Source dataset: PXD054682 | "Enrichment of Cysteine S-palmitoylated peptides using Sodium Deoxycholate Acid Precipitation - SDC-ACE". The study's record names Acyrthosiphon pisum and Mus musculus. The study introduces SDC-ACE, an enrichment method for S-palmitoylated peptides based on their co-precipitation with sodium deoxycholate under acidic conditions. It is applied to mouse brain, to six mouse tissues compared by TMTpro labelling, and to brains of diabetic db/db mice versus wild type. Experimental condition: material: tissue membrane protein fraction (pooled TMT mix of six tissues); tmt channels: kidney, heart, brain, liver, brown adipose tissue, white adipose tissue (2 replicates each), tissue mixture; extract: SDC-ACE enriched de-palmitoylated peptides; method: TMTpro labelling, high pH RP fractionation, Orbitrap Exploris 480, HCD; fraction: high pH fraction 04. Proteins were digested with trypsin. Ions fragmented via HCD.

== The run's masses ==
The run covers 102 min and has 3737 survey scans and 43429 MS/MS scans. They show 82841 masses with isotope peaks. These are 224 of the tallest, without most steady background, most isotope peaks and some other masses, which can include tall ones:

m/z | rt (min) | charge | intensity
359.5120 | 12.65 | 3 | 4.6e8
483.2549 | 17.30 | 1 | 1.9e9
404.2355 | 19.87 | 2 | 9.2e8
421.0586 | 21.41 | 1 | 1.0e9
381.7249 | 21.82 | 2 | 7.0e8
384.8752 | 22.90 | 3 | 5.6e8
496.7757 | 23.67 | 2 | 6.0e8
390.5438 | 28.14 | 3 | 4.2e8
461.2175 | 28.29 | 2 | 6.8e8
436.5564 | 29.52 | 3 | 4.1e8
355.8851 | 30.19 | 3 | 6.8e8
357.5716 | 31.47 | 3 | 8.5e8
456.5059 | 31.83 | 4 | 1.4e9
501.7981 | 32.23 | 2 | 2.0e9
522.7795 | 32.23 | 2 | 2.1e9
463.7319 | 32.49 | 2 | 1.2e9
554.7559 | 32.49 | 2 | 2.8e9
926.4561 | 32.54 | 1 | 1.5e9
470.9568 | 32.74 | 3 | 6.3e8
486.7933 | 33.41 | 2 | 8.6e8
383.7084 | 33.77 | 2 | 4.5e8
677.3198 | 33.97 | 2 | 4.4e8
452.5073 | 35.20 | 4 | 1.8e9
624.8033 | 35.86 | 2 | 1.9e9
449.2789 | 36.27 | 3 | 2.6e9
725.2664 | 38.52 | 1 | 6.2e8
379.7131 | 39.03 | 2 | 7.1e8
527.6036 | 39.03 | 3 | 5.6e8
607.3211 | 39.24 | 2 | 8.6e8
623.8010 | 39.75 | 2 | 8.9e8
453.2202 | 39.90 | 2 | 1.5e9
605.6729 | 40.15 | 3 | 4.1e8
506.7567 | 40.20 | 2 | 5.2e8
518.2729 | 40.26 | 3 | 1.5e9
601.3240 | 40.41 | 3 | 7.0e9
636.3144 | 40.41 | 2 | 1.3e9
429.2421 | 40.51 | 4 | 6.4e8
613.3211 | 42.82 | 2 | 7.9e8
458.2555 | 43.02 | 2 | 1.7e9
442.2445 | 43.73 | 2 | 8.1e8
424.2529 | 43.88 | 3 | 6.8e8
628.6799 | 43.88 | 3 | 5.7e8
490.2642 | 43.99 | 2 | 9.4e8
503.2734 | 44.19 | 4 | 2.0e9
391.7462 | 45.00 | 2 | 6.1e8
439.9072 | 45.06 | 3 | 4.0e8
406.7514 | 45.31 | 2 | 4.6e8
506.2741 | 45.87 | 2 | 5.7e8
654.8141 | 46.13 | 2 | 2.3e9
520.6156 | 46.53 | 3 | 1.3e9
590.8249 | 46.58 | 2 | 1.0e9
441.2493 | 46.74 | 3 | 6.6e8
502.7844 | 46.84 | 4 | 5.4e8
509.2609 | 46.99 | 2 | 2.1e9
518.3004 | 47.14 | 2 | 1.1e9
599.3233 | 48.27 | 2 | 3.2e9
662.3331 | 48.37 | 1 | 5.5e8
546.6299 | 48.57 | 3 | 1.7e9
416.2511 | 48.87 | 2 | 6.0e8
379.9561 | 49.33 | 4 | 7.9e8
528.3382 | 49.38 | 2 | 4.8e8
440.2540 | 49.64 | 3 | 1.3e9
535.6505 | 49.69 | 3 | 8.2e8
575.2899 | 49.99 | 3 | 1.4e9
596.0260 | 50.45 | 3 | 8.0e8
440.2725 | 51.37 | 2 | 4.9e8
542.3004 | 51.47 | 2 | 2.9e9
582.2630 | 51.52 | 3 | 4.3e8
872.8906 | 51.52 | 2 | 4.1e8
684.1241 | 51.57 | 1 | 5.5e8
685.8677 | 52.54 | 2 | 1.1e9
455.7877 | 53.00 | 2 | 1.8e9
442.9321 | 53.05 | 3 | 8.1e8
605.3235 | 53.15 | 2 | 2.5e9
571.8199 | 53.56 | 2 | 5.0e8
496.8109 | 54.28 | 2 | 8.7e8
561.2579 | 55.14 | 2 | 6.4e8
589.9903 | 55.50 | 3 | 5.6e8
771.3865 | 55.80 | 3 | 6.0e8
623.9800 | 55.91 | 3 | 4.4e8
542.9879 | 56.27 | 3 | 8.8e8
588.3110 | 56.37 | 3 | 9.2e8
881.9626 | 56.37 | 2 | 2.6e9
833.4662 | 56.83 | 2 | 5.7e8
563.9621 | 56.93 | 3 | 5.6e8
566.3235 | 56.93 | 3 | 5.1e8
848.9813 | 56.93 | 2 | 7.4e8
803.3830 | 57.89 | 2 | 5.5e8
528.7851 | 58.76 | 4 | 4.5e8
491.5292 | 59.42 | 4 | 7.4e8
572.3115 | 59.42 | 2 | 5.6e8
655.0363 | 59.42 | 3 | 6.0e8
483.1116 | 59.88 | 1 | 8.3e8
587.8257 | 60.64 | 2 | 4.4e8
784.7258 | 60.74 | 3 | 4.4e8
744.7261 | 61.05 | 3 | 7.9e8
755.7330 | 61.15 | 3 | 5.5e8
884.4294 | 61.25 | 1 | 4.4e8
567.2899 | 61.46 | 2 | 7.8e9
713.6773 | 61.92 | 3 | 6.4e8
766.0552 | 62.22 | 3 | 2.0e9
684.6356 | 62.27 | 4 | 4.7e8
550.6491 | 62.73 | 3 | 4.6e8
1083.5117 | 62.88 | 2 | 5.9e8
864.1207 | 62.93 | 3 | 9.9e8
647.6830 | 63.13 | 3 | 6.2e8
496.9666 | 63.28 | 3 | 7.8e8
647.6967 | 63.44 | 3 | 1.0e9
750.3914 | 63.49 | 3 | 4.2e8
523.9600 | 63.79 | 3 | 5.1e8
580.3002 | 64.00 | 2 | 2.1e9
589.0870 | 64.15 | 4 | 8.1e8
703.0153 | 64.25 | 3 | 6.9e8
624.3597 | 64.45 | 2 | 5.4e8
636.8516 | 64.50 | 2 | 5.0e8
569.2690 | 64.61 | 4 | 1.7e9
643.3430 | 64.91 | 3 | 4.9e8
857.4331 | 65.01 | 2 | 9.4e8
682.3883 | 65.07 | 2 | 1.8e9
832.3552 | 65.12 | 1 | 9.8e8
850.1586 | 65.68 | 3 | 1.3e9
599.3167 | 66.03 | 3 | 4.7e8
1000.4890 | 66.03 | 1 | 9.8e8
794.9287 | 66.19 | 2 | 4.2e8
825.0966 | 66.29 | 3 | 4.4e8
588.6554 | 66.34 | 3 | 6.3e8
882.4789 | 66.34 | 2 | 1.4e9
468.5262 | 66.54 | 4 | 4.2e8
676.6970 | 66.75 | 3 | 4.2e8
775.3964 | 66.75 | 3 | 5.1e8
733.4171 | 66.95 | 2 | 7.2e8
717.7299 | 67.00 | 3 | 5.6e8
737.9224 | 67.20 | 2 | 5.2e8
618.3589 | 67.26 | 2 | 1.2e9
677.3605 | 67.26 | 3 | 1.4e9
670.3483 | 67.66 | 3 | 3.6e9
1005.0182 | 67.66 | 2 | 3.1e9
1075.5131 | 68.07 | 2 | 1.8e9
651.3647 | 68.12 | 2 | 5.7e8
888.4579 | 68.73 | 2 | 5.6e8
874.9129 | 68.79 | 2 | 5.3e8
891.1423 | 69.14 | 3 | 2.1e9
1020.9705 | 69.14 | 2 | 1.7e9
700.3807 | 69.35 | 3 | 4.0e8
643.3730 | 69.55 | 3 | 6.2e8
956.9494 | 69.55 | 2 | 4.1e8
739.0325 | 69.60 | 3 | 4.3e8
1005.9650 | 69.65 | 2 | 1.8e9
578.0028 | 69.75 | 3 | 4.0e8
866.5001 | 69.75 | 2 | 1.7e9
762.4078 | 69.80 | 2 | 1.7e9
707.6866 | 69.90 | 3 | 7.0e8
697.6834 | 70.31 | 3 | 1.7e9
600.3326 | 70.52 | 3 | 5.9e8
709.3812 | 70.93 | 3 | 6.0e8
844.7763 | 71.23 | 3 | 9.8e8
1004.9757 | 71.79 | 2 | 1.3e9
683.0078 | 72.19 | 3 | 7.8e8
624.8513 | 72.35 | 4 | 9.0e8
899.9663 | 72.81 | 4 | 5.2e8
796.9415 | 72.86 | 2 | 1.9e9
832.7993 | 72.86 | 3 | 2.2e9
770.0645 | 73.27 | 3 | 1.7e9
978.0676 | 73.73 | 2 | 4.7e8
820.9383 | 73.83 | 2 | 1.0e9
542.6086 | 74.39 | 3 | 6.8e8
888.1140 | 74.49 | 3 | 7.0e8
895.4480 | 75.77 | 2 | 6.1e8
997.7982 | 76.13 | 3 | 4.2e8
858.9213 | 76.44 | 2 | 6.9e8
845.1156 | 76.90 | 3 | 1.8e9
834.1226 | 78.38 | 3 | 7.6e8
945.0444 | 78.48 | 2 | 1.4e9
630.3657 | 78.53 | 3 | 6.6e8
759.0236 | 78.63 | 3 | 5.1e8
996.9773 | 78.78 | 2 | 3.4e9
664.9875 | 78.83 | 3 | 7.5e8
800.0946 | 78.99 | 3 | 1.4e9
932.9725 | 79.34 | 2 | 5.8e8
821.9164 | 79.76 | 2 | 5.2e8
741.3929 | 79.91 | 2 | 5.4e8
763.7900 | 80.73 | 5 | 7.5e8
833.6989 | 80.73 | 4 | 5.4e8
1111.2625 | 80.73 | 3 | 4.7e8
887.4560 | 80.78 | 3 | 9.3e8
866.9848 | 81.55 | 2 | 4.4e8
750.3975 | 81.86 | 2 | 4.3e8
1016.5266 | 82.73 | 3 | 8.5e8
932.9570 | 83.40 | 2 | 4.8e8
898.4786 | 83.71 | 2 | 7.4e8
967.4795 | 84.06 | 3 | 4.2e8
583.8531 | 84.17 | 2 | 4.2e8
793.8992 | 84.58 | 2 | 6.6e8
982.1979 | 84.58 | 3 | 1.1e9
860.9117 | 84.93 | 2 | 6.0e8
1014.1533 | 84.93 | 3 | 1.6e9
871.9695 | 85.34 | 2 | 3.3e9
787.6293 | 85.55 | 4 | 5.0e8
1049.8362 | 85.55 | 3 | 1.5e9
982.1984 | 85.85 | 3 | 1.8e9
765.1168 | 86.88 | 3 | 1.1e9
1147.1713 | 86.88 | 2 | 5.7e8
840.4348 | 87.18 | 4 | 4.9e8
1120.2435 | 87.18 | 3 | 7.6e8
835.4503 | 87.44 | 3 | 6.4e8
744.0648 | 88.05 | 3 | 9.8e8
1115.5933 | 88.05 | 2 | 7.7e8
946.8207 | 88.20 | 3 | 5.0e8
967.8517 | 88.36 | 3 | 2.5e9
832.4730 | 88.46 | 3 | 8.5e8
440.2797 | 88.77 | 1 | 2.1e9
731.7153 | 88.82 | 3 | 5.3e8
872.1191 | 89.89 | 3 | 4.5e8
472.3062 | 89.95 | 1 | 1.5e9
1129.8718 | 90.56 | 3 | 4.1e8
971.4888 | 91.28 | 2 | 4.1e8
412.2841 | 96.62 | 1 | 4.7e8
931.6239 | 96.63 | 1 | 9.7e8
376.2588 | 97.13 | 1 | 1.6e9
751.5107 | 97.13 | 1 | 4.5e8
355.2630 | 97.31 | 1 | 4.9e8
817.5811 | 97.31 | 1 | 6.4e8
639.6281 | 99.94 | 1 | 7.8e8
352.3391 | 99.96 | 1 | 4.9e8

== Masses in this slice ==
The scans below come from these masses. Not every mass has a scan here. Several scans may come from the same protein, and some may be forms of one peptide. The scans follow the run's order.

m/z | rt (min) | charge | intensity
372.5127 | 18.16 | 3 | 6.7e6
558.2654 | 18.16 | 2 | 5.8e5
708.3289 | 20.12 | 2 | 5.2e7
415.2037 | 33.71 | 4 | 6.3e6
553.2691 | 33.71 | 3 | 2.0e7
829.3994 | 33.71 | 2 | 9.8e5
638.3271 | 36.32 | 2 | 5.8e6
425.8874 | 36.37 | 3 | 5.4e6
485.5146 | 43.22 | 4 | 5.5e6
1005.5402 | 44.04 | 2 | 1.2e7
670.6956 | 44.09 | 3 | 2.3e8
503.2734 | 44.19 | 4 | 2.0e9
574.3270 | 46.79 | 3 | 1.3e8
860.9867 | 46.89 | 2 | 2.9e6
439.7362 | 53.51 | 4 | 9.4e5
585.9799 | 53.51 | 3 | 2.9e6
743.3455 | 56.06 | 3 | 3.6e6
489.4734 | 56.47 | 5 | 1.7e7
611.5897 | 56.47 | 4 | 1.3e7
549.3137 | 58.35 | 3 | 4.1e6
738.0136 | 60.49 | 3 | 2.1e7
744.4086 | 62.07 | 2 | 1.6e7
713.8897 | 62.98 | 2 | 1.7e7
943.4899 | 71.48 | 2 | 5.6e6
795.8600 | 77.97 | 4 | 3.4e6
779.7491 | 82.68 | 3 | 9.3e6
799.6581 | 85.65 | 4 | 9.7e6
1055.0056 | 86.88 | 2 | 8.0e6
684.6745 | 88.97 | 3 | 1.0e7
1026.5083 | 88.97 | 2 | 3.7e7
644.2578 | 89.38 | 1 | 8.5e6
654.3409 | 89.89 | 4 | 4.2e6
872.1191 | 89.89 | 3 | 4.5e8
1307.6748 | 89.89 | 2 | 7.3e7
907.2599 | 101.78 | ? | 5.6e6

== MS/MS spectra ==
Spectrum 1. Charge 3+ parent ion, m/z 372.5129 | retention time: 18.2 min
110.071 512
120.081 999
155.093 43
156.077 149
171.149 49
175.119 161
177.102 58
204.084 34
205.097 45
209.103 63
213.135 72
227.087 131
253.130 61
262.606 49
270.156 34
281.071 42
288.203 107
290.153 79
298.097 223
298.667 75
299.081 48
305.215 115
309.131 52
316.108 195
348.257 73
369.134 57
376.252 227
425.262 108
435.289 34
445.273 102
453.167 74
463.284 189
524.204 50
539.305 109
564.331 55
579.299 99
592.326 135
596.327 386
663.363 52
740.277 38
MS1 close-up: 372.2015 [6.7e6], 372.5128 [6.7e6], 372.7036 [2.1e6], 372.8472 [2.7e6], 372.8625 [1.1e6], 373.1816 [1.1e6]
Peak assignments: {"y1": 156.077, "y2": 316.108, "y3": 453.167, "y3++": 227.087, "y4": 524.204, "y4++": 262.606, "y6": 740.277, "b1": 376.252, "b2": 463.284, "b3": 592.326, "b4": 663.363, "y2-H2O": 298.097, "b2-H2O": 445.273, "a1": 348.257, "a2": 435.289, "a3": 564.331, "internal-AHC[+57.0215]": 369.134, "H immonium": 110.071, "intact tag": 305.215}
Best hit: [+304.2071]-ASEAHC[+57.0215]H
Estimated confidence: 0.99
Protein: Peroxisomal acyl-coenzyme A oxidase 1 (Acox1, Q9R0H0)

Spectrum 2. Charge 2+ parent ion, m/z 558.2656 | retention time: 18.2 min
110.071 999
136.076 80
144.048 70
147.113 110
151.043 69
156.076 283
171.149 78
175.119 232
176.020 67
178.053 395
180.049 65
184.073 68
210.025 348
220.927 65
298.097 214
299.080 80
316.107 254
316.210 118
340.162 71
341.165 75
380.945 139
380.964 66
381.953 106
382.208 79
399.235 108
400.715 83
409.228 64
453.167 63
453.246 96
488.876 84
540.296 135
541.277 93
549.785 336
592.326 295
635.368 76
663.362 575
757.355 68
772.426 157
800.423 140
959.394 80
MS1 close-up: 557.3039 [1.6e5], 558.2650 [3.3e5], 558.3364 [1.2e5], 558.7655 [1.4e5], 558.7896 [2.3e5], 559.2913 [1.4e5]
The same neutral mass as scan 1, at another charge and at about the same time. Shared peaks include that scan's b3, b4, y1, y2 and y3.
Peak assignments: {"y1": 156.076, "y2": 316.107, "y3": 453.167, "b3": 592.326, "b4": 663.362, "b5": 800.423, "b5++": 400.715, "y2-H2O": 298.097, "a4": 635.368, "a5": 772.426, "H immonium": 110.071}
Best hit: [+304.2071]-ASEAHC[+57.0215]H
Estimated confidence: 0.90
Protein: Peroxisomal acyl-coenzyme A oxidase 1 (Acox1, Q9R0H0)

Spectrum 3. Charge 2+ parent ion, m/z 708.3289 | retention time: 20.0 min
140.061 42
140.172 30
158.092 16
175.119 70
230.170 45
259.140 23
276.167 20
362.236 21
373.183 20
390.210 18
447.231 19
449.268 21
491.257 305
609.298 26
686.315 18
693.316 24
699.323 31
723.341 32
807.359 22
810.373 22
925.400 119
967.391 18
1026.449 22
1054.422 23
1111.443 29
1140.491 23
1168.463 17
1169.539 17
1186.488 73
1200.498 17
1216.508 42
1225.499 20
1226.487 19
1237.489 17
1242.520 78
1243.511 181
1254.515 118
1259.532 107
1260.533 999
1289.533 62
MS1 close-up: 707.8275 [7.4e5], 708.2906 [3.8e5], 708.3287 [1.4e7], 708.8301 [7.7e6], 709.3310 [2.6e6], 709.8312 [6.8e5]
Peak assignments: {"y1": 175.119, "y2": 276.167, "y3": 390.210, "y4": 491.257, "y6": 693.316, "y7": 807.359, "y8": 967.391, "y9": 1054.422, "b1": 362.236, "b2": 449.268, "b3": 609.298, "b4": 723.341, "b5": 810.373, "b6": 925.400, "b7": 1026.449, "b8": 1140.491, "y1-NH3": 158.092, "y2-NH3": 259.140, "y3-NH3": 373.183, "precursor-H2O++": 699.323}
Best hit: [+304.2071]-GSC[+57.0215]NSDTNTR
Estimated confidence: 0.99
Protein: Inward rectifier potassium channel 16 (Kcnj16, Q9Z307)

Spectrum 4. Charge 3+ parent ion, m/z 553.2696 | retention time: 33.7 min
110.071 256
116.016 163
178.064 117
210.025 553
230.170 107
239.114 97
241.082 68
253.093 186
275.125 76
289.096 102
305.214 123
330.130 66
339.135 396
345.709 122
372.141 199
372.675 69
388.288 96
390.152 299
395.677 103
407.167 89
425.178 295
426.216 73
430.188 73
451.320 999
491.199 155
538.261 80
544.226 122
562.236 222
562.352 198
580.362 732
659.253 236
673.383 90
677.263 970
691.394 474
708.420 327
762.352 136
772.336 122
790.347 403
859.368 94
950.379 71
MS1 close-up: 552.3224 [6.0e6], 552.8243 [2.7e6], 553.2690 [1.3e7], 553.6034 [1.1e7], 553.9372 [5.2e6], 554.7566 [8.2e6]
Peak assignments: {"y1": 451.320, "y2": 580.362, "y3": 708.420, "b2": 253.093, "b3": 390.152, "b4": 491.199, "b5": 562.236, "b6": 677.263, "b6++": 339.135, "b7": 790.347, "b7++": 395.677, "b8": 950.379, "y2-H2O": 562.352, "y3-NH3": 691.394, "y3-H2O++": 345.709, "y4-NH3++": 426.216, "b3-H2O": 372.141, "b5-H2O": 544.226, "b6-H2O": 659.253, "b6-H2O++": 330.130, "b7-H2O": 772.336, "a7": 762.352, "internal-HT": 239.114, "internal-HH": 275.125, "internal-C[+57.0215]Q": 289.096, "internal-HTAD": 425.178, "H immonium": 110.071, "intact tag": 305.214}
Best hit: DHHTADLC[+57.0215]QEK[+304.2071]
Estimated confidence: 0.98
Protein: Protein-glutamine gamma-glutamyltransferase 2 (Tgm2, P21981)

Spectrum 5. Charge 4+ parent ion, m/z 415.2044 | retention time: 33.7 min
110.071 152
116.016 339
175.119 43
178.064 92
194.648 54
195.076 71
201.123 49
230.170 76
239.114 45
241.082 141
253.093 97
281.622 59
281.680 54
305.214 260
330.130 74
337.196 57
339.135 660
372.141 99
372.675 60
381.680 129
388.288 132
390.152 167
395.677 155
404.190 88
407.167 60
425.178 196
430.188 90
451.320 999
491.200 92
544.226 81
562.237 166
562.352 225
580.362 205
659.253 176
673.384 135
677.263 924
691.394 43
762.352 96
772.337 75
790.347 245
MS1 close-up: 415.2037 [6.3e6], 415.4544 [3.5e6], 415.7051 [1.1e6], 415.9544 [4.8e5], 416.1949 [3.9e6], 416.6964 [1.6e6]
The same neutral mass as scan 4, at another charge and at about the same time. The peaks in common include scan 4's b4, b5, b6, b6++, b7, b7++, y1 and y2.
Peak assignments: {"y1": 451.320, "y2": 580.362, "b2": 253.093, "b3": 390.152, "b4": 491.200, "b5": 562.237, "b5++": 281.622, "b6": 677.263, "b6++": 339.135, "b7": 790.347, "b7++": 395.677, "y2-H2O": 562.352, "y2-H2O++": 281.680, "y3-NH3": 691.394, "b3-H2O": 372.141, "b5-H2O": 544.226, "b6-H2O": 659.253, "b6-H2O++": 330.130, "b7-H2O": 772.337, "a7": 762.352, "internal-HT": 239.114, "internal-HTAD": 425.178, "H immonium": 110.071, "intact tag": 305.214}
Best hit: DHHTADLC[+57.0215]QEK[+304.2071]
Estimated confidence: 0.98
Protein: Protein-glutamine gamma-glutamyltransferase 2 (Tgm2, P21981)

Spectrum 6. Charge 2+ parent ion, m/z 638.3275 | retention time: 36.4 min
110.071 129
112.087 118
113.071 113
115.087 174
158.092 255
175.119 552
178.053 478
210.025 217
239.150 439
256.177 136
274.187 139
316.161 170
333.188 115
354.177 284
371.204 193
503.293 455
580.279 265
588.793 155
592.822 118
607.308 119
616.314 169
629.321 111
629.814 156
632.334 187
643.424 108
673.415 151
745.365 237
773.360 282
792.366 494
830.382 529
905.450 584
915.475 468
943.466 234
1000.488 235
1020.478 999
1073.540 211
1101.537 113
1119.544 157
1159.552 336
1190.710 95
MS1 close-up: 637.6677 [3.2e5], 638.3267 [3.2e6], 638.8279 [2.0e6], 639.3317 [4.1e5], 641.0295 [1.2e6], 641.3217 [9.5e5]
Peak assignments: {"y1": 175.119, "y3": 333.188, "y5": 503.293, "y6": 632.334, "y7": 792.366, "y8": 905.450, "y9": 1020.478, "y10++": 588.793, "b2": 256.177, "b3": 371.204, "b6": 773.360, "b7": 830.382, "b8": 943.466, "b9": 1000.488, "b10": 1101.537, "y1-NH3": 158.092, "y3-NH3": 316.161, "y10-NH3": 1159.552, "y10-NH3++": 580.279, "b2-NH3": 239.150, "b3-NH3": 354.177, "a6": 745.365, "a8": 915.475, "a10": 1073.540, "precursor-H2O++": 629.321, "precursor-NH3++": 629.814, "R-NH3 immonium": 112.087}
Best hit: VRDLC[+57.0215]EGIGTR
Estimated confidence: 0.99
Protein: Unconventional myosin-VIIb (Myo7b, Q99MZ6)

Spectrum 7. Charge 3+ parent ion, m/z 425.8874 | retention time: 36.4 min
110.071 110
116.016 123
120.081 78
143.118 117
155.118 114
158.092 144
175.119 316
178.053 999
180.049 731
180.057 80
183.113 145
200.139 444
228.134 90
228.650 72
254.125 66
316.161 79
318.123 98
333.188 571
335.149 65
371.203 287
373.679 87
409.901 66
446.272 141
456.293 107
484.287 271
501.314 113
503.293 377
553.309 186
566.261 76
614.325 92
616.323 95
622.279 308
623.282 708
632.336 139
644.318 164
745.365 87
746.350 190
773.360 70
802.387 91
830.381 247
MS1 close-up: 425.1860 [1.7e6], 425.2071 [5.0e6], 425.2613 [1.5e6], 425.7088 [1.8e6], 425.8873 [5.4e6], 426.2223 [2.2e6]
Same neutral mass as scan 6, at another charge and at about the same time. Shared peaks include that scan's b3, b6, b7, y1, y3, y5 and y6.
Peak assignments: {"y1": 175.119, "y3": 333.188, "y4": 446.272, "y5": 503.293, "y6": 632.336, "b3": 371.203, "b4": 484.287, "b5": 644.318, "b6": 773.360, "b7": 830.381, "y1-NH3": 158.092, "y3-NH3": 316.161, "y6-H2O": 614.325, "b2-NH3++": 120.081, "a4": 456.293, "a5": 616.323, "a6": 745.365, "a7": 802.387, "internal-GIG": 228.134}
Best hit: VRDLC[+57.0215]EGIGTR
Estimated confidence: 0.99
Protein: Unconventional myosin-VIIb (Myo7b, Q99MZ6)

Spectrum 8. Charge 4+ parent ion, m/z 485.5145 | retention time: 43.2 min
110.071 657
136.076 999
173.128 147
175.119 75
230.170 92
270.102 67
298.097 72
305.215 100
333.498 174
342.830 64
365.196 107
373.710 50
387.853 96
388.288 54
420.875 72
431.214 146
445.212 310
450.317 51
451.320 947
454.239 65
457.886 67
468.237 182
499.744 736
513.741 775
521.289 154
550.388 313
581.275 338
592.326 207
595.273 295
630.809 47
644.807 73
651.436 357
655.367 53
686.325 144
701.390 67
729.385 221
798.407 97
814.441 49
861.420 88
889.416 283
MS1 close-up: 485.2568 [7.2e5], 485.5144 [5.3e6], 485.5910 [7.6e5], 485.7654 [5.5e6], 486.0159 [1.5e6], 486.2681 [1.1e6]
Peak assignments: {"y1": 451.320, "y2": 550.388, "y3": 651.436, "b2": 521.289, "b3": 592.326, "b4": 729.385, "b4++": 365.196, "b5": 889.416, "b5++": 445.212, "b6++": 513.741, "b6+++": 342.830, "b7++": 595.273, "b8++": 644.807, "b9-H2O++": 686.325, "a4": 701.390, "a5": 861.420, "internal-HC[+57.0215]-CO": 270.102, "internal-HC[+57.0215]": 298.097, "H immonium": 110.071, "Y immonium": 136.076, "intact tag": 305.215}
Best hit: [+304.2071]-SEAHC[+57.0215]HYVTVK[+304.2071]
Estimated confidence: 0.99
Protein: Peroxisomal acyl-coenzyme A oxidase 1 (Acox1, Q9R0H0)

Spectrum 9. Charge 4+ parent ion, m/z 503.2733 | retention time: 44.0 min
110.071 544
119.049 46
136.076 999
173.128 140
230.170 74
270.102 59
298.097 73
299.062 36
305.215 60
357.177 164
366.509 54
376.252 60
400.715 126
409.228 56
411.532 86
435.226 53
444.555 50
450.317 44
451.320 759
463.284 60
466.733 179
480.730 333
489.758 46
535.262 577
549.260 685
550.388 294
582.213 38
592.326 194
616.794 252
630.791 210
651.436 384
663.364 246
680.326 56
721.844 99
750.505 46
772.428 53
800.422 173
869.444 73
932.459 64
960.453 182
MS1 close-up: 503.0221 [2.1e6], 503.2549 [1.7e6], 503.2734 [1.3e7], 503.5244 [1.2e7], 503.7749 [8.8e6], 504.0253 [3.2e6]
Against scan 8, the neutral mass is about 71.04 Da heavier. Recurring here: that scan's y1, y2 and y3. Moved by the same mass, divided by the ion's charge: that scan's b2 to 592.326 (b3 here), b3 to 663.364 (b4 here), b4 to 800.422 (b5 here), b4++ to 400.715 (b5++ here), b5 to 960.453 (b6 here).
Peak assignments: {"y1": 451.320, "y2": 550.388, "y3": 651.436, "y4": 750.505, "b1": 376.252, "b2": 463.284, "b3": 592.326, "b4": 663.364, "b5": 800.422, "b5++": 400.715, "b6": 960.453, "b6++": 480.730, "b7++": 549.260, "b7+++": 366.509, "b8++": 630.791, "b9++": 680.326, "b10-H2O++": 721.844, "a5": 772.428, "a6": 932.459, "internal-HC[+57.0215]-CO": 270.102, "internal-HC[+57.0215]": 298.097, "H immonium": 110.071, "Y immonium": 136.076, "intact tag": 305.215}
Best hit: [+304.2071]-ASEAHC[+57.0215]HYVTVK[+304.2071]
Estimated confidence: 0.99
Protein: Peroxisomal acyl-coenzyme A oxidase 1 (Acox1, Q9R0H0)

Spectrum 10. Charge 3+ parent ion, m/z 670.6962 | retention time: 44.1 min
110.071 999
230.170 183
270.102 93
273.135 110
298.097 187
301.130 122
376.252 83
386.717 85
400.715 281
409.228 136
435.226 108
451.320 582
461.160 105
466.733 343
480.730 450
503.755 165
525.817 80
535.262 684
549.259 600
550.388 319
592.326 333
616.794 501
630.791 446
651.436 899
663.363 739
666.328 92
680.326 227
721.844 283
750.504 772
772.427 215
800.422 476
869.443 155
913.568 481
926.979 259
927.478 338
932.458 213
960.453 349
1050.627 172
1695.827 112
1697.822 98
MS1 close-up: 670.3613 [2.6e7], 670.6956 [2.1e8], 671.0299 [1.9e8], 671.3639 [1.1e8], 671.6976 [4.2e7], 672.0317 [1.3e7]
Same neutral mass as scan 9, at another charge and at about the same time. Shared peaks include that scan's b6++, b7++, b8++, b9++, y1, y2, y3 and y4.
Peak assignments: {"y1": 451.320, "y2": 550.388, "y3": 651.436, "y4": 750.504, "y5": 913.568, "y6": 1050.627, "y6++": 525.817, "b1": 376.252, "b3": 592.326, "b4": 663.363, "b5": 800.422, "b5++": 400.715, "b6": 960.453, "b6++": 480.730, "b7++": 549.259, "b8++": 630.791, "b9++": 680.326, "b10-H2O++": 721.844, "a5": 772.427, "a6": 932.458, "internal-HC[+57.0215]-CO": 270.102, "internal-HY-CO": 273.135, "internal-HC[+57.0215]": 298.097, "internal-HY": 301.130, "internal-C[+57.0215]HY": 461.160, "H immonium": 110.071}
Best hit: [+304.2071]-ASEAHC[+57.0215]HYVTVK[+304.2071]
Estimated confidence: 0.99
Protein: Peroxisomal acyl-coenzyme A oxidase 1 (Acox1, Q9R0H0)

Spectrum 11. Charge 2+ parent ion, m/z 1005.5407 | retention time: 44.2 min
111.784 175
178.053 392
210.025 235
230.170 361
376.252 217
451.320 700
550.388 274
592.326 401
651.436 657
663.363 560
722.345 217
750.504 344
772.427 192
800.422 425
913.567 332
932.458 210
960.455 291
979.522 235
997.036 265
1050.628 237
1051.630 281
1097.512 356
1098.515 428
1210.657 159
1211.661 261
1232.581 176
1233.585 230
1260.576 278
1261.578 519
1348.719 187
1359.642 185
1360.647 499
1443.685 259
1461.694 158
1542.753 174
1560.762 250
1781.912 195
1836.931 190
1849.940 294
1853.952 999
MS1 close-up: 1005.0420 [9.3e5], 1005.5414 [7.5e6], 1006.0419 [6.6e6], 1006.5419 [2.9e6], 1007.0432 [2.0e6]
Same neutral mass as scan 10, in a different charge state and at about the same time. Shared peaks include that scan's b5, b6, y1, y2, y3, y4, y5 and y6.
Peak assignments: {"y1": 451.320, "y2": 550.388, "y3": 651.436, "y4": 750.504, "y5": 913.567, "y6": 1050.628, "y7": 1210.657, "b1": 376.252, "b3": 592.326, "b4": 663.363, "b5": 800.422, "b6": 960.455, "b7": 1097.512, "b8": 1260.576, "b9": 1359.642, "a5": 772.427, "a6": 932.458, "a8": 1232.581, "precursor-NH3++": 997.036, "y6 13C": 1051.630, "b7 13C": 1098.515, "a8 13C": 1233.585}
Best hit: [+304.2071]-ASEAHC[+57.0215]HYVTVK[+304.2071]
Estimated confidence: 0.99
Protein: Peroxisomal acyl-coenzyme A oxidase 1 (Acox1, Q9R0H0)

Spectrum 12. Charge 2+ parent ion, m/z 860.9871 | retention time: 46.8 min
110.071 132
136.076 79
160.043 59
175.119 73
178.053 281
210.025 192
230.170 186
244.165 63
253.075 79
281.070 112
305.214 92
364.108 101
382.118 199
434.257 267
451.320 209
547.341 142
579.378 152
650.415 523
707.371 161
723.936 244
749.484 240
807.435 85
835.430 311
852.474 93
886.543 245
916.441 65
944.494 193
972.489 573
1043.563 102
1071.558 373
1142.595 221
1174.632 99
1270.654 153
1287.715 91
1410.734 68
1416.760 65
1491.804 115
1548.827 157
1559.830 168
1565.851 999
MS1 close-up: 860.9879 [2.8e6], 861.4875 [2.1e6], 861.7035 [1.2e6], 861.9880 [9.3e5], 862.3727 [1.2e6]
Peak assignments: {"y1": 451.320, "y2": 579.378, "y3": 650.415, "y4": 749.484, "y5": 886.543, "y7": 1174.632, "y8": 1287.715, "b1": 434.257, "b2": 547.341, "b3": 707.371, "b4": 835.430, "b5": 972.489, "b6": 1071.558, "b7": 1142.595, "b8": 1270.654, "a4": 807.435, "a5": 944.494, "a6": 1043.563, "precursor-NH3++": 852.474, "H immonium": 110.071, "intact tag": 305.214}
Best hit: [+304.2071]-EIC[+57.0215]QHVAQK[+304.2071]
Estimated confidence: 0.99
Protein: Unconventional myosin-VIIb (Myo7b, Q99MZ6)

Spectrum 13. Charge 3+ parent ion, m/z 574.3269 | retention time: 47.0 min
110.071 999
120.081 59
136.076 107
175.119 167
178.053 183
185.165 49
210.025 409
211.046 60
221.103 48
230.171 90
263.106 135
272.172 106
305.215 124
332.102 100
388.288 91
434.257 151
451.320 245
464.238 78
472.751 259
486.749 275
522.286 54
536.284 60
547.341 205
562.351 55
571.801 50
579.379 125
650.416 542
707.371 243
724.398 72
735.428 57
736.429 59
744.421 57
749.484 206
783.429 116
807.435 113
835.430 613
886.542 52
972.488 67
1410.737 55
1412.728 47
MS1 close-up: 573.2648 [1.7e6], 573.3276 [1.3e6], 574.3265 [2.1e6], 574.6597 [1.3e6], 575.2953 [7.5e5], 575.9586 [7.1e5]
Same neutral mass as scan 12, in a different charge state and at about the same time. The peaks in common include scan 12's b3, b4, b5, y1, y2, y3, y4 and y5.
Peak assignments: {"y1": 451.320, "y2": 579.379, "y3": 650.416, "y4": 749.484, "y5": 886.542, "b1": 434.257, "b2": 547.341, "b3": 707.371, "b4": 835.430, "b5": 972.488, "b5++": 486.749, "b6++": 536.284, "b7++": 571.801, "y2-NH3": 562.351, "a4": 807.435, "H immonium": 110.071, "intact tag": 305.215}
Best hit: [+304.2071]-EIC[+57.0215]QHVAQK[+304.2071]
Estimated confidence: 0.99
Protein: Unconventional myosin-VIIb (Myo7b, Q99MZ6)

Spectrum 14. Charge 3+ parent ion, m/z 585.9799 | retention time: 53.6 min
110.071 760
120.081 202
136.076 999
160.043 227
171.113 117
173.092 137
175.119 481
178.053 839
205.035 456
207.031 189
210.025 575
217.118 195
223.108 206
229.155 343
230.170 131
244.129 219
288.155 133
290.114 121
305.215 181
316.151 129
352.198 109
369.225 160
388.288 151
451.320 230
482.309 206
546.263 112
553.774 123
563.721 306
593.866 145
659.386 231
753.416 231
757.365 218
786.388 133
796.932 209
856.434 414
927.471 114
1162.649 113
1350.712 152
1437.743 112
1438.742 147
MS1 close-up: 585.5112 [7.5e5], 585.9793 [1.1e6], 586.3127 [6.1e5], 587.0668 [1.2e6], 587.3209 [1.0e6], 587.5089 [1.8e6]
Peak assignments: {"y1": 451.320, "y7++": 593.866, "y8++": 659.386, "y10++": 753.416, "y11++": 796.932, "b3-H2O": 290.114, "a2": 223.108, "H immonium": 110.071, "Y immonium": 136.076, "intact tag": 305.215}
Best hit: YSGMMETVHIRK[+304.2071]
Estimated confidence: 0.85
Protein: Unconventional myosin-VIIb (Myo7b, Q99MZ6)

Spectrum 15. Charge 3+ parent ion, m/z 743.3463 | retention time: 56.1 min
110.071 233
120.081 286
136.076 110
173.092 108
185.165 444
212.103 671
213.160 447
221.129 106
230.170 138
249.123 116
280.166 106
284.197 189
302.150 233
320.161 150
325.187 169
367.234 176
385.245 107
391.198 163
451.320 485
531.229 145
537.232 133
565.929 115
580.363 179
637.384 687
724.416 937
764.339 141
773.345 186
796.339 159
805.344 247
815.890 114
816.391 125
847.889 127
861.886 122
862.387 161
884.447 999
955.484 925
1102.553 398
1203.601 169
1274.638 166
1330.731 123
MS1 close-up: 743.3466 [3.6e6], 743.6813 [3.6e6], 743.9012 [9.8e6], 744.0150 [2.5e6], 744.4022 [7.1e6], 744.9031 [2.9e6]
Peak assignments: {"y15++": 773.345, "b13++": 805.344, "b14++": 861.886, "y3-H2O": 391.198, "y15-H2O++": 764.339, "b13-H2O++": 796.339, "H immonium": 110.071, "Y immonium": 136.076, "b14++ 13C": 862.387}
Best hit: [+304.2071]-M[+15.9949]AC[+57.0215]GGHGYSHSSGIPNIY
Estimated confidence: 0.55
Protein: Peroxisomal acyl-coenzyme A oxidase 1 (Acox1, Q9R0H0), if the peptide is right

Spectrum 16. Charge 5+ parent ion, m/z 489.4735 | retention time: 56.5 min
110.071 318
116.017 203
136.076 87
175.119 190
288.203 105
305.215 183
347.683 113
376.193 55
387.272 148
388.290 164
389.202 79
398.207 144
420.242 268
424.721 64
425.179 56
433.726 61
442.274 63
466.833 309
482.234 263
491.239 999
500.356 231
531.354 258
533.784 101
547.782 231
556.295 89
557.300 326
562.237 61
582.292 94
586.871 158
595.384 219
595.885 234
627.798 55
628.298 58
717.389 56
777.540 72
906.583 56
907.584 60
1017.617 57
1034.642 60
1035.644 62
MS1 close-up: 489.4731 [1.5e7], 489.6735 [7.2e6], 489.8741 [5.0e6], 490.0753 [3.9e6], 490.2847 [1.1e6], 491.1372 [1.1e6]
Peak assignments: {"y1": 175.119, "y2": 288.203, "y3": 387.272, "y4": 500.356, "y5++": 466.833, "y6++": 531.354, "y7++": 595.384, "b1": 420.242, "b2": 557.300, "b3++": 347.683, "b4++": 398.207, "b5++": 433.726, "b6++": 491.239, "b7++": 547.782, "b8++": 627.798, "y7-NH3++": 586.871, "b4-H2O++": 389.202, "b5-H2O++": 424.721, "b6-H2O++": 482.234, "internal-HTAD": 425.179, "H immonium": 110.071, "intact tag": 305.215, "y7++ 13C": 595.885, "b8++ 13C": 628.298}
Best hit: [+304.2071]-DHHTADLC[+57.0215]QEK[+304.2071]LVLR
Estimated confidence: 0.99
Protein: Protein-glutamine gamma-glutamyltransferase 2 (Tgm2, P21981)

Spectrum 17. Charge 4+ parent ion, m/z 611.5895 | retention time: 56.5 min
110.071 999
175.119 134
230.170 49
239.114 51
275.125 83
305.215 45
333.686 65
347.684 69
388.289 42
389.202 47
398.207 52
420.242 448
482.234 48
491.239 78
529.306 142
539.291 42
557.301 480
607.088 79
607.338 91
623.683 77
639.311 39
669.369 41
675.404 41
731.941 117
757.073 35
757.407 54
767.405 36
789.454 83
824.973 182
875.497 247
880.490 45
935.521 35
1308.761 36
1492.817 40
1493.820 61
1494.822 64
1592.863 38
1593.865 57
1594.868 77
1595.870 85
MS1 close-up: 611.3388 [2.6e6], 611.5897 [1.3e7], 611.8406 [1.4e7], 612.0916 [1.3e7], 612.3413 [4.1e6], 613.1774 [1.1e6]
Same neutral mass as scan 16, in a different charge state and at about the same time. Recurring here: scan 16's b1, b2, b3++, b4++, b6++ and y1.
Peak assignments: {"y1": 175.119, "y8++": 675.404, "y9++": 731.941, "y10++": 789.454, "y11++": 824.973, "y12++": 875.497, "b1": 420.242, "b2": 557.301, "b3++": 347.684, "b4++": 398.207, "b6++": 491.239, "y13-NH3++": 935.521, "b2-H2O": 539.291, "b4-H2O++": 389.202, "b6-H2O++": 482.234, "a2": 529.306, "precursor-H2O++++": 607.088, "precursor-NH3++++": 607.338, "internal-HT": 239.114, "internal-HH": 275.125, "H immonium": 110.071, "intact tag": 305.215}
Best hit: [+304.2071]-DHHTADLC[+57.0215]QEK[+304.2071]LVLR
Estimated confidence: 0.99
Protein: Protein-glutamine gamma-glutamyltransferase 2 (Tgm2, P21981)

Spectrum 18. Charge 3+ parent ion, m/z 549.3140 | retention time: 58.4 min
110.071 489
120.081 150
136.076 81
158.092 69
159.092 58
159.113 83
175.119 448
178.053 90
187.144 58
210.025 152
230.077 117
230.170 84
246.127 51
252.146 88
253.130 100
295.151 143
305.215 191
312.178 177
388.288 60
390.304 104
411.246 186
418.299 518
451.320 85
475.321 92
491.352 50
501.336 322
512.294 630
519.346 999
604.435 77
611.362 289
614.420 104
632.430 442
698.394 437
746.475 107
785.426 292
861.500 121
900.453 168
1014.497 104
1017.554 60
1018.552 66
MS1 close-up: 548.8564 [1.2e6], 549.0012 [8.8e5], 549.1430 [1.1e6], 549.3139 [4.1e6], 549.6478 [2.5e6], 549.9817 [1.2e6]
Peak assignments: {"y1": 175.119, "y2": 312.178, "y3": 411.246, "y4": 512.294, "y5": 611.362, "y6": 698.394, "y7": 785.426, "y8": 900.453, "y9": 1014.497, "b1": 418.299, "b2": 519.346, "b3": 632.430, "b4": 746.475, "b5": 861.500, "y1-NH3": 158.092, "y2-NH3": 295.151, "b2-H2O": 501.336, "b3-H2O": 614.420, "b7-H2O": 1017.554, "a1": 390.304, "a2": 491.352, "a3": 604.435, "internal-ND": 230.077, "H immonium": 110.071, "intact tag": 305.215, "b7-H2O 13C": 1018.552}
Best hit: [+304.2071]-LTLNDSSVTVHR
Estimated confidence: 0.99
Protein: Translation factor Guf1, mitochondrial (Guf1, Q8C3X4)

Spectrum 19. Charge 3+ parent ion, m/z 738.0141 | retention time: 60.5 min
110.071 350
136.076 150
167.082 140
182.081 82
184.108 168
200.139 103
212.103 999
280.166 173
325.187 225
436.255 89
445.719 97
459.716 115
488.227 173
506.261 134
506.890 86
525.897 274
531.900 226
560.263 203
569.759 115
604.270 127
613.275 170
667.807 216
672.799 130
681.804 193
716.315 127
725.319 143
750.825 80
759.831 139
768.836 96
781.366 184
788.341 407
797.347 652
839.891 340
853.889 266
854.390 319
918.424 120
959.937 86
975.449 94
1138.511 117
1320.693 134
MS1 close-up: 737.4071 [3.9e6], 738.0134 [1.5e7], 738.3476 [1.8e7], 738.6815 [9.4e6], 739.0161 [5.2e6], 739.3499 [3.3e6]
Peak assignments: {"y1": 182.081, "y4": 506.261, "b1": 436.255, "b5": 781.366, "b6": 918.424, "b6++": 459.716, "b7": 975.449, "b7++": 488.227, "b8": 1138.511, "b8++": 569.759, "b9++": 613.275, "b10++": 681.804, "b11++": 725.319, "b12++": 768.836, "b13++": 797.347, "b14++": 853.889, "b9-H2O++": 604.270, "b10-H2O++": 672.799, "b11-H2O++": 716.315, "b12-H2O++": 759.831, "b13-H2O++": 788.341, "internal-PN-CO": 184.108, "internal-PN": 212.103, "internal-IPN": 325.187, "H immonium": 110.071, "Y immonium": 136.076, "b14++ 13C": 854.390}
Best hit: [+304.2071]-MAC[+57.0215]GGHGYSHSSGIPNIY
Estimated confidence: 0.99
Protein: Peroxisomal acyl-coenzyme A oxidase 1 (Acox1, Q9R0H0)

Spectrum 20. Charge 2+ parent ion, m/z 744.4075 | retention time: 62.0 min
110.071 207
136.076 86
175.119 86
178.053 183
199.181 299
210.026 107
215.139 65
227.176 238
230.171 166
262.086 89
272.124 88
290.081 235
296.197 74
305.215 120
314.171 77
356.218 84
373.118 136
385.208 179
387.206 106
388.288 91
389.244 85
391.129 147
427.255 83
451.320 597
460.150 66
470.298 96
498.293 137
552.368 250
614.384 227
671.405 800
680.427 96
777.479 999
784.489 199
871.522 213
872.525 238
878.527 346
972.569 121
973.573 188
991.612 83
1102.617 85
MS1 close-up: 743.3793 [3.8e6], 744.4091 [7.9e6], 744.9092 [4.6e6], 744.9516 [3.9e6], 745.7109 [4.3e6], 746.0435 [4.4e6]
Peak assignments: {"y1": 451.320, "y2": 614.384, "y3": 671.405, "y4": 784.489, "y5": 871.522, "y6": 972.569, "b2": 227.176, "b3": 387.206, "y5-H2O++": 427.255, "a2": 199.181, "internal-C[+57.0215]ET-H2O": 373.118, "internal-C[+57.0215]ET": 391.129, "Y immonium": 136.076, "intact tag": 305.215, "y5 13C": 872.525}
Best hit: LLC[+57.0215]ETSLGYK[+304.2071]
Estimated confidence: 0.99
Protein: Unconventional myosin-VIIb (Myo7b, Q99MZ6) (or a close relative)

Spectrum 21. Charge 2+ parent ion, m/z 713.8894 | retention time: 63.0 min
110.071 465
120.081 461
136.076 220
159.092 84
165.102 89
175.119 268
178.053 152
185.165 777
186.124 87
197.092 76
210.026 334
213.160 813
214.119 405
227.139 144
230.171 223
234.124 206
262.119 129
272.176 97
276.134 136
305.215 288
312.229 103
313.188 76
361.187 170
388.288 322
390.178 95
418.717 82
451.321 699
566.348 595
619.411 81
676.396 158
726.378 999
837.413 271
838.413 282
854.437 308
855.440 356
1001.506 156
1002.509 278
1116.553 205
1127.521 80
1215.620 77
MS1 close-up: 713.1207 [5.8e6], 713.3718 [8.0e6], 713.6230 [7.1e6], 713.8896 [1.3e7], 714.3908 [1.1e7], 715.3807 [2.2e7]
Peak assignments: {"y1": 451.321, "y2": 566.348, "y3": 726.378, "y4": 854.437, "y5": 1001.506, "b2": 213.160, "b3": 312.229, "y4-NH3": 837.413, "y4-H2O++": 418.717, "a2": 185.165, "internal-VN-CO": 186.124, "internal-VN": 214.119, "internal-NF-CO": 234.124, "internal-NF": 262.119, "internal-FQ": 276.134, "internal-VVN": 313.188, "internal-VNF": 361.187, "internal-NFQ": 390.178, "F immonium": 120.081, "intact tag": 305.215, "y4-NH3 13C": 838.413}
Best hit: LVVNFQC[+57.0215]DK[+304.2071]
Estimated confidence: 0.99
Protein: Protein-glutamine gamma-glutamyltransferase 2 (Tgm2, P21981)

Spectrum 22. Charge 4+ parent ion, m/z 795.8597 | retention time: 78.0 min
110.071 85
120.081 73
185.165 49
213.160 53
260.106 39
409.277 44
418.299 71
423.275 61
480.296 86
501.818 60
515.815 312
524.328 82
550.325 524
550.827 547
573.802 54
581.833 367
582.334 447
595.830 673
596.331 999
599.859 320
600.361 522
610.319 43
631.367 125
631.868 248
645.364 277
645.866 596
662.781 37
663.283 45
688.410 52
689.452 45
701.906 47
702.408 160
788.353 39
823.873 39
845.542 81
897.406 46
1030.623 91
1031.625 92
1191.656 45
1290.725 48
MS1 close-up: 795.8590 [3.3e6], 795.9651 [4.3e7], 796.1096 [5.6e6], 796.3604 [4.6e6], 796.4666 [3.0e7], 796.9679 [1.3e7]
Peak assignments: {"y11++": 662.781, "b3": 610.319, "a3": 582.334, "H immonium": 110.071, "F immonium": 120.081, "y11++ 13C": 663.283}
Best hit: [+304.2071]-SMSMGNDFDVFAHIGNDTSETREC[+57.0215]R
Estimated confidence: 0.60
Protein: Protein-glutamine gamma-glutamyltransferase 2 (Tgm2, P21981), if the peptide is right

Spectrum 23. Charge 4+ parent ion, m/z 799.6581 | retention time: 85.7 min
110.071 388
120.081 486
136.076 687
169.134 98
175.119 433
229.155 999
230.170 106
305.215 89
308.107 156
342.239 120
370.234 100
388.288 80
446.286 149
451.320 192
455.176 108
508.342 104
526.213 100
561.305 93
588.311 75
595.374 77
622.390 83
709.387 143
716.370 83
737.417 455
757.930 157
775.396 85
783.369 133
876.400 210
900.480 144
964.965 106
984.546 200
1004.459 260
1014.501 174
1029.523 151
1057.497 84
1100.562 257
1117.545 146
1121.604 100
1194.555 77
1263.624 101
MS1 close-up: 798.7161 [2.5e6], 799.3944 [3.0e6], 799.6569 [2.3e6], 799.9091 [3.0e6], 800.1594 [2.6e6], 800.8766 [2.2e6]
Peak assignments: {"y1": 175.119, "y8": 1057.497, "y9": 1194.555, "b10++": 757.930, "H immonium": 110.071, "F immonium": 120.081, "Y immonium": 136.076, "intact tag": 305.215}
Best hit: [+304.2071]-REIENLILNDPDFQHEDYNFLTR
Estimated confidence: 0.60
Protein: Peroxisomal acyl-coenzyme A oxidase 1 (Acox1, Q9R0H0), if the peptide is right

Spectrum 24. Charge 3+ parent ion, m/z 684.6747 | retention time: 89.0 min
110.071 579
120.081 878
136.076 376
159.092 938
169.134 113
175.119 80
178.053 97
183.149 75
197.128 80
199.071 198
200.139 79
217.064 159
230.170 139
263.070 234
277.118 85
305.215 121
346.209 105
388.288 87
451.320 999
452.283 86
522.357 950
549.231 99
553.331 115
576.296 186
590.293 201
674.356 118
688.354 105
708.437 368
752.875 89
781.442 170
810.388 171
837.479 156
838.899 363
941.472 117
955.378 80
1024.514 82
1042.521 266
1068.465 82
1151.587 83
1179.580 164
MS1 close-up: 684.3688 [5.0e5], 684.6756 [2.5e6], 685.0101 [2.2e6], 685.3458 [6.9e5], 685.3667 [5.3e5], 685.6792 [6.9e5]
Peak assignments: {"y1": 451.320, "y2": 522.357, "y3": 708.437, "y4": 837.479, "b5": 549.231, "b8": 955.378, "b9": 1068.465, "y3-NH3++": 346.209, "internal-FE": 277.118, "F immonium": 120.081, "Y immonium": 136.076, "W immonium": 159.092, "intact tag": 305.215}
Best hit: YDGNVYENLFEWAK[+304.2071]
Estimated confidence: 0.99
Protein: Peroxisomal acyl-coenzyme A oxidase 1 (Acox1, Q9R0H0)

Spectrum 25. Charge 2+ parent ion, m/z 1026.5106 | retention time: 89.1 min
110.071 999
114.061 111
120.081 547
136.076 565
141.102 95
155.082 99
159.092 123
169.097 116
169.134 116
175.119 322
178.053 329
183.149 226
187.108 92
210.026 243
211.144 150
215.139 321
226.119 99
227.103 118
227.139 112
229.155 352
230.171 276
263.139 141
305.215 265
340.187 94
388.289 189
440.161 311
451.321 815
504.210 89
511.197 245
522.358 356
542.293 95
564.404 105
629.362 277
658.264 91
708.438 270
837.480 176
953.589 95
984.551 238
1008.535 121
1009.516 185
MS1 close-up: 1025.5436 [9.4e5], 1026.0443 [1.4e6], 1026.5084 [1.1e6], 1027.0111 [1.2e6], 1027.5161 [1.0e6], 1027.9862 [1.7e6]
Same neutral mass as scan 24, in a different charge state and at about the same time. Shared peaks include that scan's y1, y2, y3 and y4.
Peak assignments: {"y1": 451.321, "y2": 522.358, "y3": 708.438, "y4": 837.480, "y5": 984.551, "F immonium": 120.081, "Y immonium": 136.076, "W immonium": 159.092, "intact tag": 305.215}
Best hit: YDGNVYENLFEWAK[+304.2071]
Estimated confidence: 0.80
Protein: Peroxisomal acyl-coenzyme A oxidase 1 (Acox1, Q9R0H0), if the peptide is right

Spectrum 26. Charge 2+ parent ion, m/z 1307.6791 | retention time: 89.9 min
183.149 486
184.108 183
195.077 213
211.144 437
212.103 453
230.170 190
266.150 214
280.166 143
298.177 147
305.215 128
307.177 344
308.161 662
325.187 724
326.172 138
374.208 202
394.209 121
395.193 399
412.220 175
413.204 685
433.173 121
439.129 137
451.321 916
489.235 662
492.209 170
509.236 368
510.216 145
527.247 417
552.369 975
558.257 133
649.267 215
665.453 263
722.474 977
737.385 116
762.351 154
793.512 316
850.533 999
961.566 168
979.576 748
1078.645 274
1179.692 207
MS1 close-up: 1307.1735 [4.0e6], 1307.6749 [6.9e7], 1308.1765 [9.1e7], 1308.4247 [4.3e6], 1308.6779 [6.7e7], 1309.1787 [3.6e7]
Peak assignments: {"y1": 451.321, "y2": 552.369, "y3": 665.453, "y4": 722.474, "y5": 793.512, "y6": 850.533, "y7": 979.576, "y8": 1078.645, "y9": 1179.692, "b2": 212.103, "b3": 325.187, "b4": 412.220, "b5": 527.247, "b7": 737.385, "y7-H2O": 961.566, "b2-NH3": 195.077, "b3-H2O": 307.177, "b3-NH3": 308.161, "b4-H2O": 394.209, "b4-NH3": 395.193, "b5-H2O": 509.236, "b5-NH3": 510.216, "a2": 184.108, "internal-PL-CO": 183.149, "internal-PL": 211.144, "internal-PLS-H2O": 280.166, "internal-PLS": 298.177, "internal-DPL": 326.172, "internal-PLY": 374.208, "internal-PLSD": 413.204, "internal-YDC[+57.0215]": 439.129, "internal-DPLY": 489.235, "internal-PLYDC[+57.0215]": 649.267, "internal-PLYDC[+57.0215]I": 762.351, "intact tag": 305.215}
Best hit: NPLSDPLYDC[+57.0215]IFTVEGAGLTK[+304.2071]
Estimated confidence: 0.99
Protein: Protein-glutamine gamma-glutamyltransferase 2 (Tgm2, P21981)

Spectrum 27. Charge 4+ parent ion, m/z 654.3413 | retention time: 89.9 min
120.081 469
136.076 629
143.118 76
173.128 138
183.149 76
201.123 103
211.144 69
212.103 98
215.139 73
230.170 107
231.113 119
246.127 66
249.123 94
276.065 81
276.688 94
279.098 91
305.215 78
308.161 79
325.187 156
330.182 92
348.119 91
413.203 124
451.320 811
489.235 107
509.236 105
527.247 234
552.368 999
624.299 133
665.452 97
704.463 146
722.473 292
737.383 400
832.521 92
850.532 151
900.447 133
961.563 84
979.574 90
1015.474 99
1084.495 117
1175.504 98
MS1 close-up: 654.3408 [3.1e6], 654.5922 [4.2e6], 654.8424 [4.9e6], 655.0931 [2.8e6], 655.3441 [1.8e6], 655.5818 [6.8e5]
The same neutral mass as scan 26, in a different charge state and at about the same time. Shared peaks include scan 26's b5, b7, y1, y2, y3, y4, y6 and y7.
Peak assignments: {"y1": 451.320, "y2": 552.368, "y2++": 276.688, "y3": 665.452, "y4": 722.473, "y6": 850.532, "y7": 979.574, "b2": 212.103, "b3": 325.187, "b5": 527.247, "b6": 624.299, "b7": 737.383, "b8": 900.447, "b9": 1015.474, "b10": 1175.504, "y4-H2O": 704.463, "y6-H2O": 832.521, "y7-H2O": 961.563, "b3-NH3": 308.161, "b5-H2O": 509.236, "internal-LS-CO": 173.128, "internal-PL-CO": 183.149, "internal-LS": 201.123, "internal-PL": 211.144, "internal-LT": 215.139, "internal-FT-H2O": 231.113, "internal-FT": 249.123, "internal-DC[+57.0215]": 276.065, "internal-YD": 279.098, "internal-PLSD": 413.203, "internal-DPLY": 489.235, "F immonium": 120.081, "Y immonium": 136.076, "intact tag": 305.215}
Best hit: NPLSDPLYDC[+57.0215]IFTVEGAGLTK[+304.2071]
Estimated confidence: 0.98
Protein: Protein-glutamine gamma-glutamyltransferase 2 (Tgm2, P21981)

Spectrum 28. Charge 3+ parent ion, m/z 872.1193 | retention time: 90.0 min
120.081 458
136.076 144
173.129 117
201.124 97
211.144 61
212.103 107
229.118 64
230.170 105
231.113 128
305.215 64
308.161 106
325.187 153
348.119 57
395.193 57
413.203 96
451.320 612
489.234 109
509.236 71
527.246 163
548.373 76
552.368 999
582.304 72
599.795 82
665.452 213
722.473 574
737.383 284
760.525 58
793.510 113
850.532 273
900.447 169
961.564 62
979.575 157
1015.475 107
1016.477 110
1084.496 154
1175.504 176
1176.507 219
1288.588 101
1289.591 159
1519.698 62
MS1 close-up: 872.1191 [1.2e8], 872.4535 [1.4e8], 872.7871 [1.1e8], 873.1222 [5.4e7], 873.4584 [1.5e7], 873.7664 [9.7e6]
The same neutral mass as scan 27, in a different charge state and at about the same time. The peaks in common include scan 27's b9, b10, y1, y2, y3, y4, y6 and y7.
Peak assignments: {"y1": 451.320, "y2": 552.368, "y3": 665.452, "y4": 722.473, "y5": 793.510, "y6": 850.532, "y7": 979.575, "b2": 212.103, "b3": 325.187, "b5": 527.246, "b7": 737.383, "b8": 900.447, "b9": 1015.475, "b10": 1175.504, "b11": 1288.588, "y7-H2O": 961.564, "b3-NH3": 308.161, "b4-NH3": 395.193, "b5-H2O": 509.236, "internal-LS-CO": 173.129, "internal-LS": 201.124, "internal-PL": 211.144, "internal-VE": 229.118, "internal-PLSD": 413.203, "internal-DPLY": 489.234, "F immonium": 120.081, "Y immonium": 136.076, "intact tag": 305.215, "b9 13C": 1016.477, "b10 13C": 1176.507, "b11 13C": 1289.591}
Best hit: NPLSDPLYDC[+57.0215]IFTVEGAGLTK[+304.2071]
Estimated confidence: 0.99
Protein: Protein-glutamine gamma-glutamyltransferase 2 (Tgm2, P21981)

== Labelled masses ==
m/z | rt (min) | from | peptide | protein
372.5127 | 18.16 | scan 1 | [+304.2071]-ASEAHC[+57.0215]H | Acox1
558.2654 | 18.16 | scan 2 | [+304.2071]-ASEAHC[+57.0215]H | Acox1
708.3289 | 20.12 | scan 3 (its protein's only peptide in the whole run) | [+304.2071]-GSC[+57.0215]NSDTNTR | Kcnj16 (rests on one peptide)
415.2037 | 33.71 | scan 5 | DHHTADLC[+57.0215]QEK[+304.2071] | Tgm2
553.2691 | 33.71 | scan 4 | DHHTADLC[+57.0215]QEK[+304.2071] | Tgm2
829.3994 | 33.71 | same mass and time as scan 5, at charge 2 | DHHTADLC[+57.0215]QEK[+304.2071] | Tgm2
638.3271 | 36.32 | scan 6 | VRDLC[+57.0215]EGIGTR | Myo7b
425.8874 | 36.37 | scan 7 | VRDLC[+57.0215]EGIGTR | Myo7b
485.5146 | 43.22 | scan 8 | [+304.2071]-SEAHC[+57.0215]HYVTVK[+304.2071] | Acox1
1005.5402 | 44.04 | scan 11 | [+304.2071]-ASEAHC[+57.0215]HYVTVK[+304.2071] | Acox1
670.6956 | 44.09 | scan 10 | [+304.2071]-ASEAHC[+57.0215]HYVTVK[+304.2071] | Acox1
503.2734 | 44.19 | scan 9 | [+304.2071]-ASEAHC[+57.0215]HYVTVK[+304.2071] | Acox1
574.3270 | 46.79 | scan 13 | [+304.2071]-EIC[+57.0215]QHVAQK[+304.2071] | Myo7b
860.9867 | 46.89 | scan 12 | [+304.2071]-EIC[+57.0215]QHVAQK[+304.2071] | Myo7b
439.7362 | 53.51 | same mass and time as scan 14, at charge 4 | YSGMMETVHIRK[+304.2071] | Myo7b
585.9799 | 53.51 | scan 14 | YSGMMETVHIRK[+304.2071] | Myo7b
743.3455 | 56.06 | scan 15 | [+304.2071]-M[+15.9949]AC[+57.0215]GGHGYSHSSGIPNIY (uncertain) | Acox1, if the peptide is right
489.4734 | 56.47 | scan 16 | [+304.2071]-DHHTADLC[+57.0215]QEK[+304.2071]LVLR | Tgm2
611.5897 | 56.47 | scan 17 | [+304.2071]-DHHTADLC[+57.0215]QEK[+304.2071]LVLR | Tgm2
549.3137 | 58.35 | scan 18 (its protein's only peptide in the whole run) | [+304.2071]-LTLNDSSVTVHR | Guf1 (rests on one peptide)
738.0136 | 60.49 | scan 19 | [+304.2071]-MAC[+57.0215]GGHGYSHSSGIPNIY | Acox1
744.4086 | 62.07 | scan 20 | LLC[+57.0215]ETSLGYK[+304.2071] | Myo7b (or a close relative)
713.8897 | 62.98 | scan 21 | LVVNFQC[+57.0215]DK[+304.2071] | Tgm2
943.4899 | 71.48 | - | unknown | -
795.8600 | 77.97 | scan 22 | [+304.2071]-SMSMGNDFDVFAHIGNDTSETREC[+57.0215]R (uncertain) | Tgm2, if the peptide is right
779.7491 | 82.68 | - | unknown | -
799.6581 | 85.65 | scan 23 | [+304.2071]-REIENLILNDPDFQHEDYNFLTR (uncertain) | Acox1, if the peptide is right
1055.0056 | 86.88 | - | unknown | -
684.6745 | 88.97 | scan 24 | YDGNVYENLFEWAK[+304.2071] | Acox1
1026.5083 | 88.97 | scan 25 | YDGNVYENLFEWAK[+304.2071] (uncertain) | Acox1, if the peptide is right
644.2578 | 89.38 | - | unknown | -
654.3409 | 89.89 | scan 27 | NPLSDPLYDC[+57.0215]IFTVEGAGLTK[+304.2071] | Tgm2
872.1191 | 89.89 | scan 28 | NPLSDPLYDC[+57.0215]IFTVEGAGLTK[+304.2071] | Tgm2
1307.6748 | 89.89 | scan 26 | NPLSDPLYDC[+57.0215]IFTVEGAGLTK[+304.2071] | Tgm2
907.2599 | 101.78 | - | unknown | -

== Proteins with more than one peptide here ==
- Scans 1, 2, 8, 9, 10, 11, 19 and 24: 5 peptides of Peroxisomal acyl-coenzyme A oxidase 1 (Acox1, Q9R0H0). These scans cover residues 394-411, 526-537 and 624-637 of its 661 residues. Scans 15, 23 and 25 may belong here too.
- Scans 4, 5, 16, 17, 21, 26, 27 and 28: 4 peptides of Protein-glutamine gamma-glutamyltransferase 2 (Tgm2, P21981). These scans cover residues 20-34, 610-630 and 663-671 of its 686 residues. Scan 22 may belong here too.
- Scans 6, 7, 12, 13, 14 and 20: 4 peptides of Unconventional myosin-VIIb (Myo7b, Q99MZ6). These scans cover residues 677-688, 1218-1226, 1818-1828 and 2074-2083 of its 2113 residues. 1 of the peptides could also come from a close relative.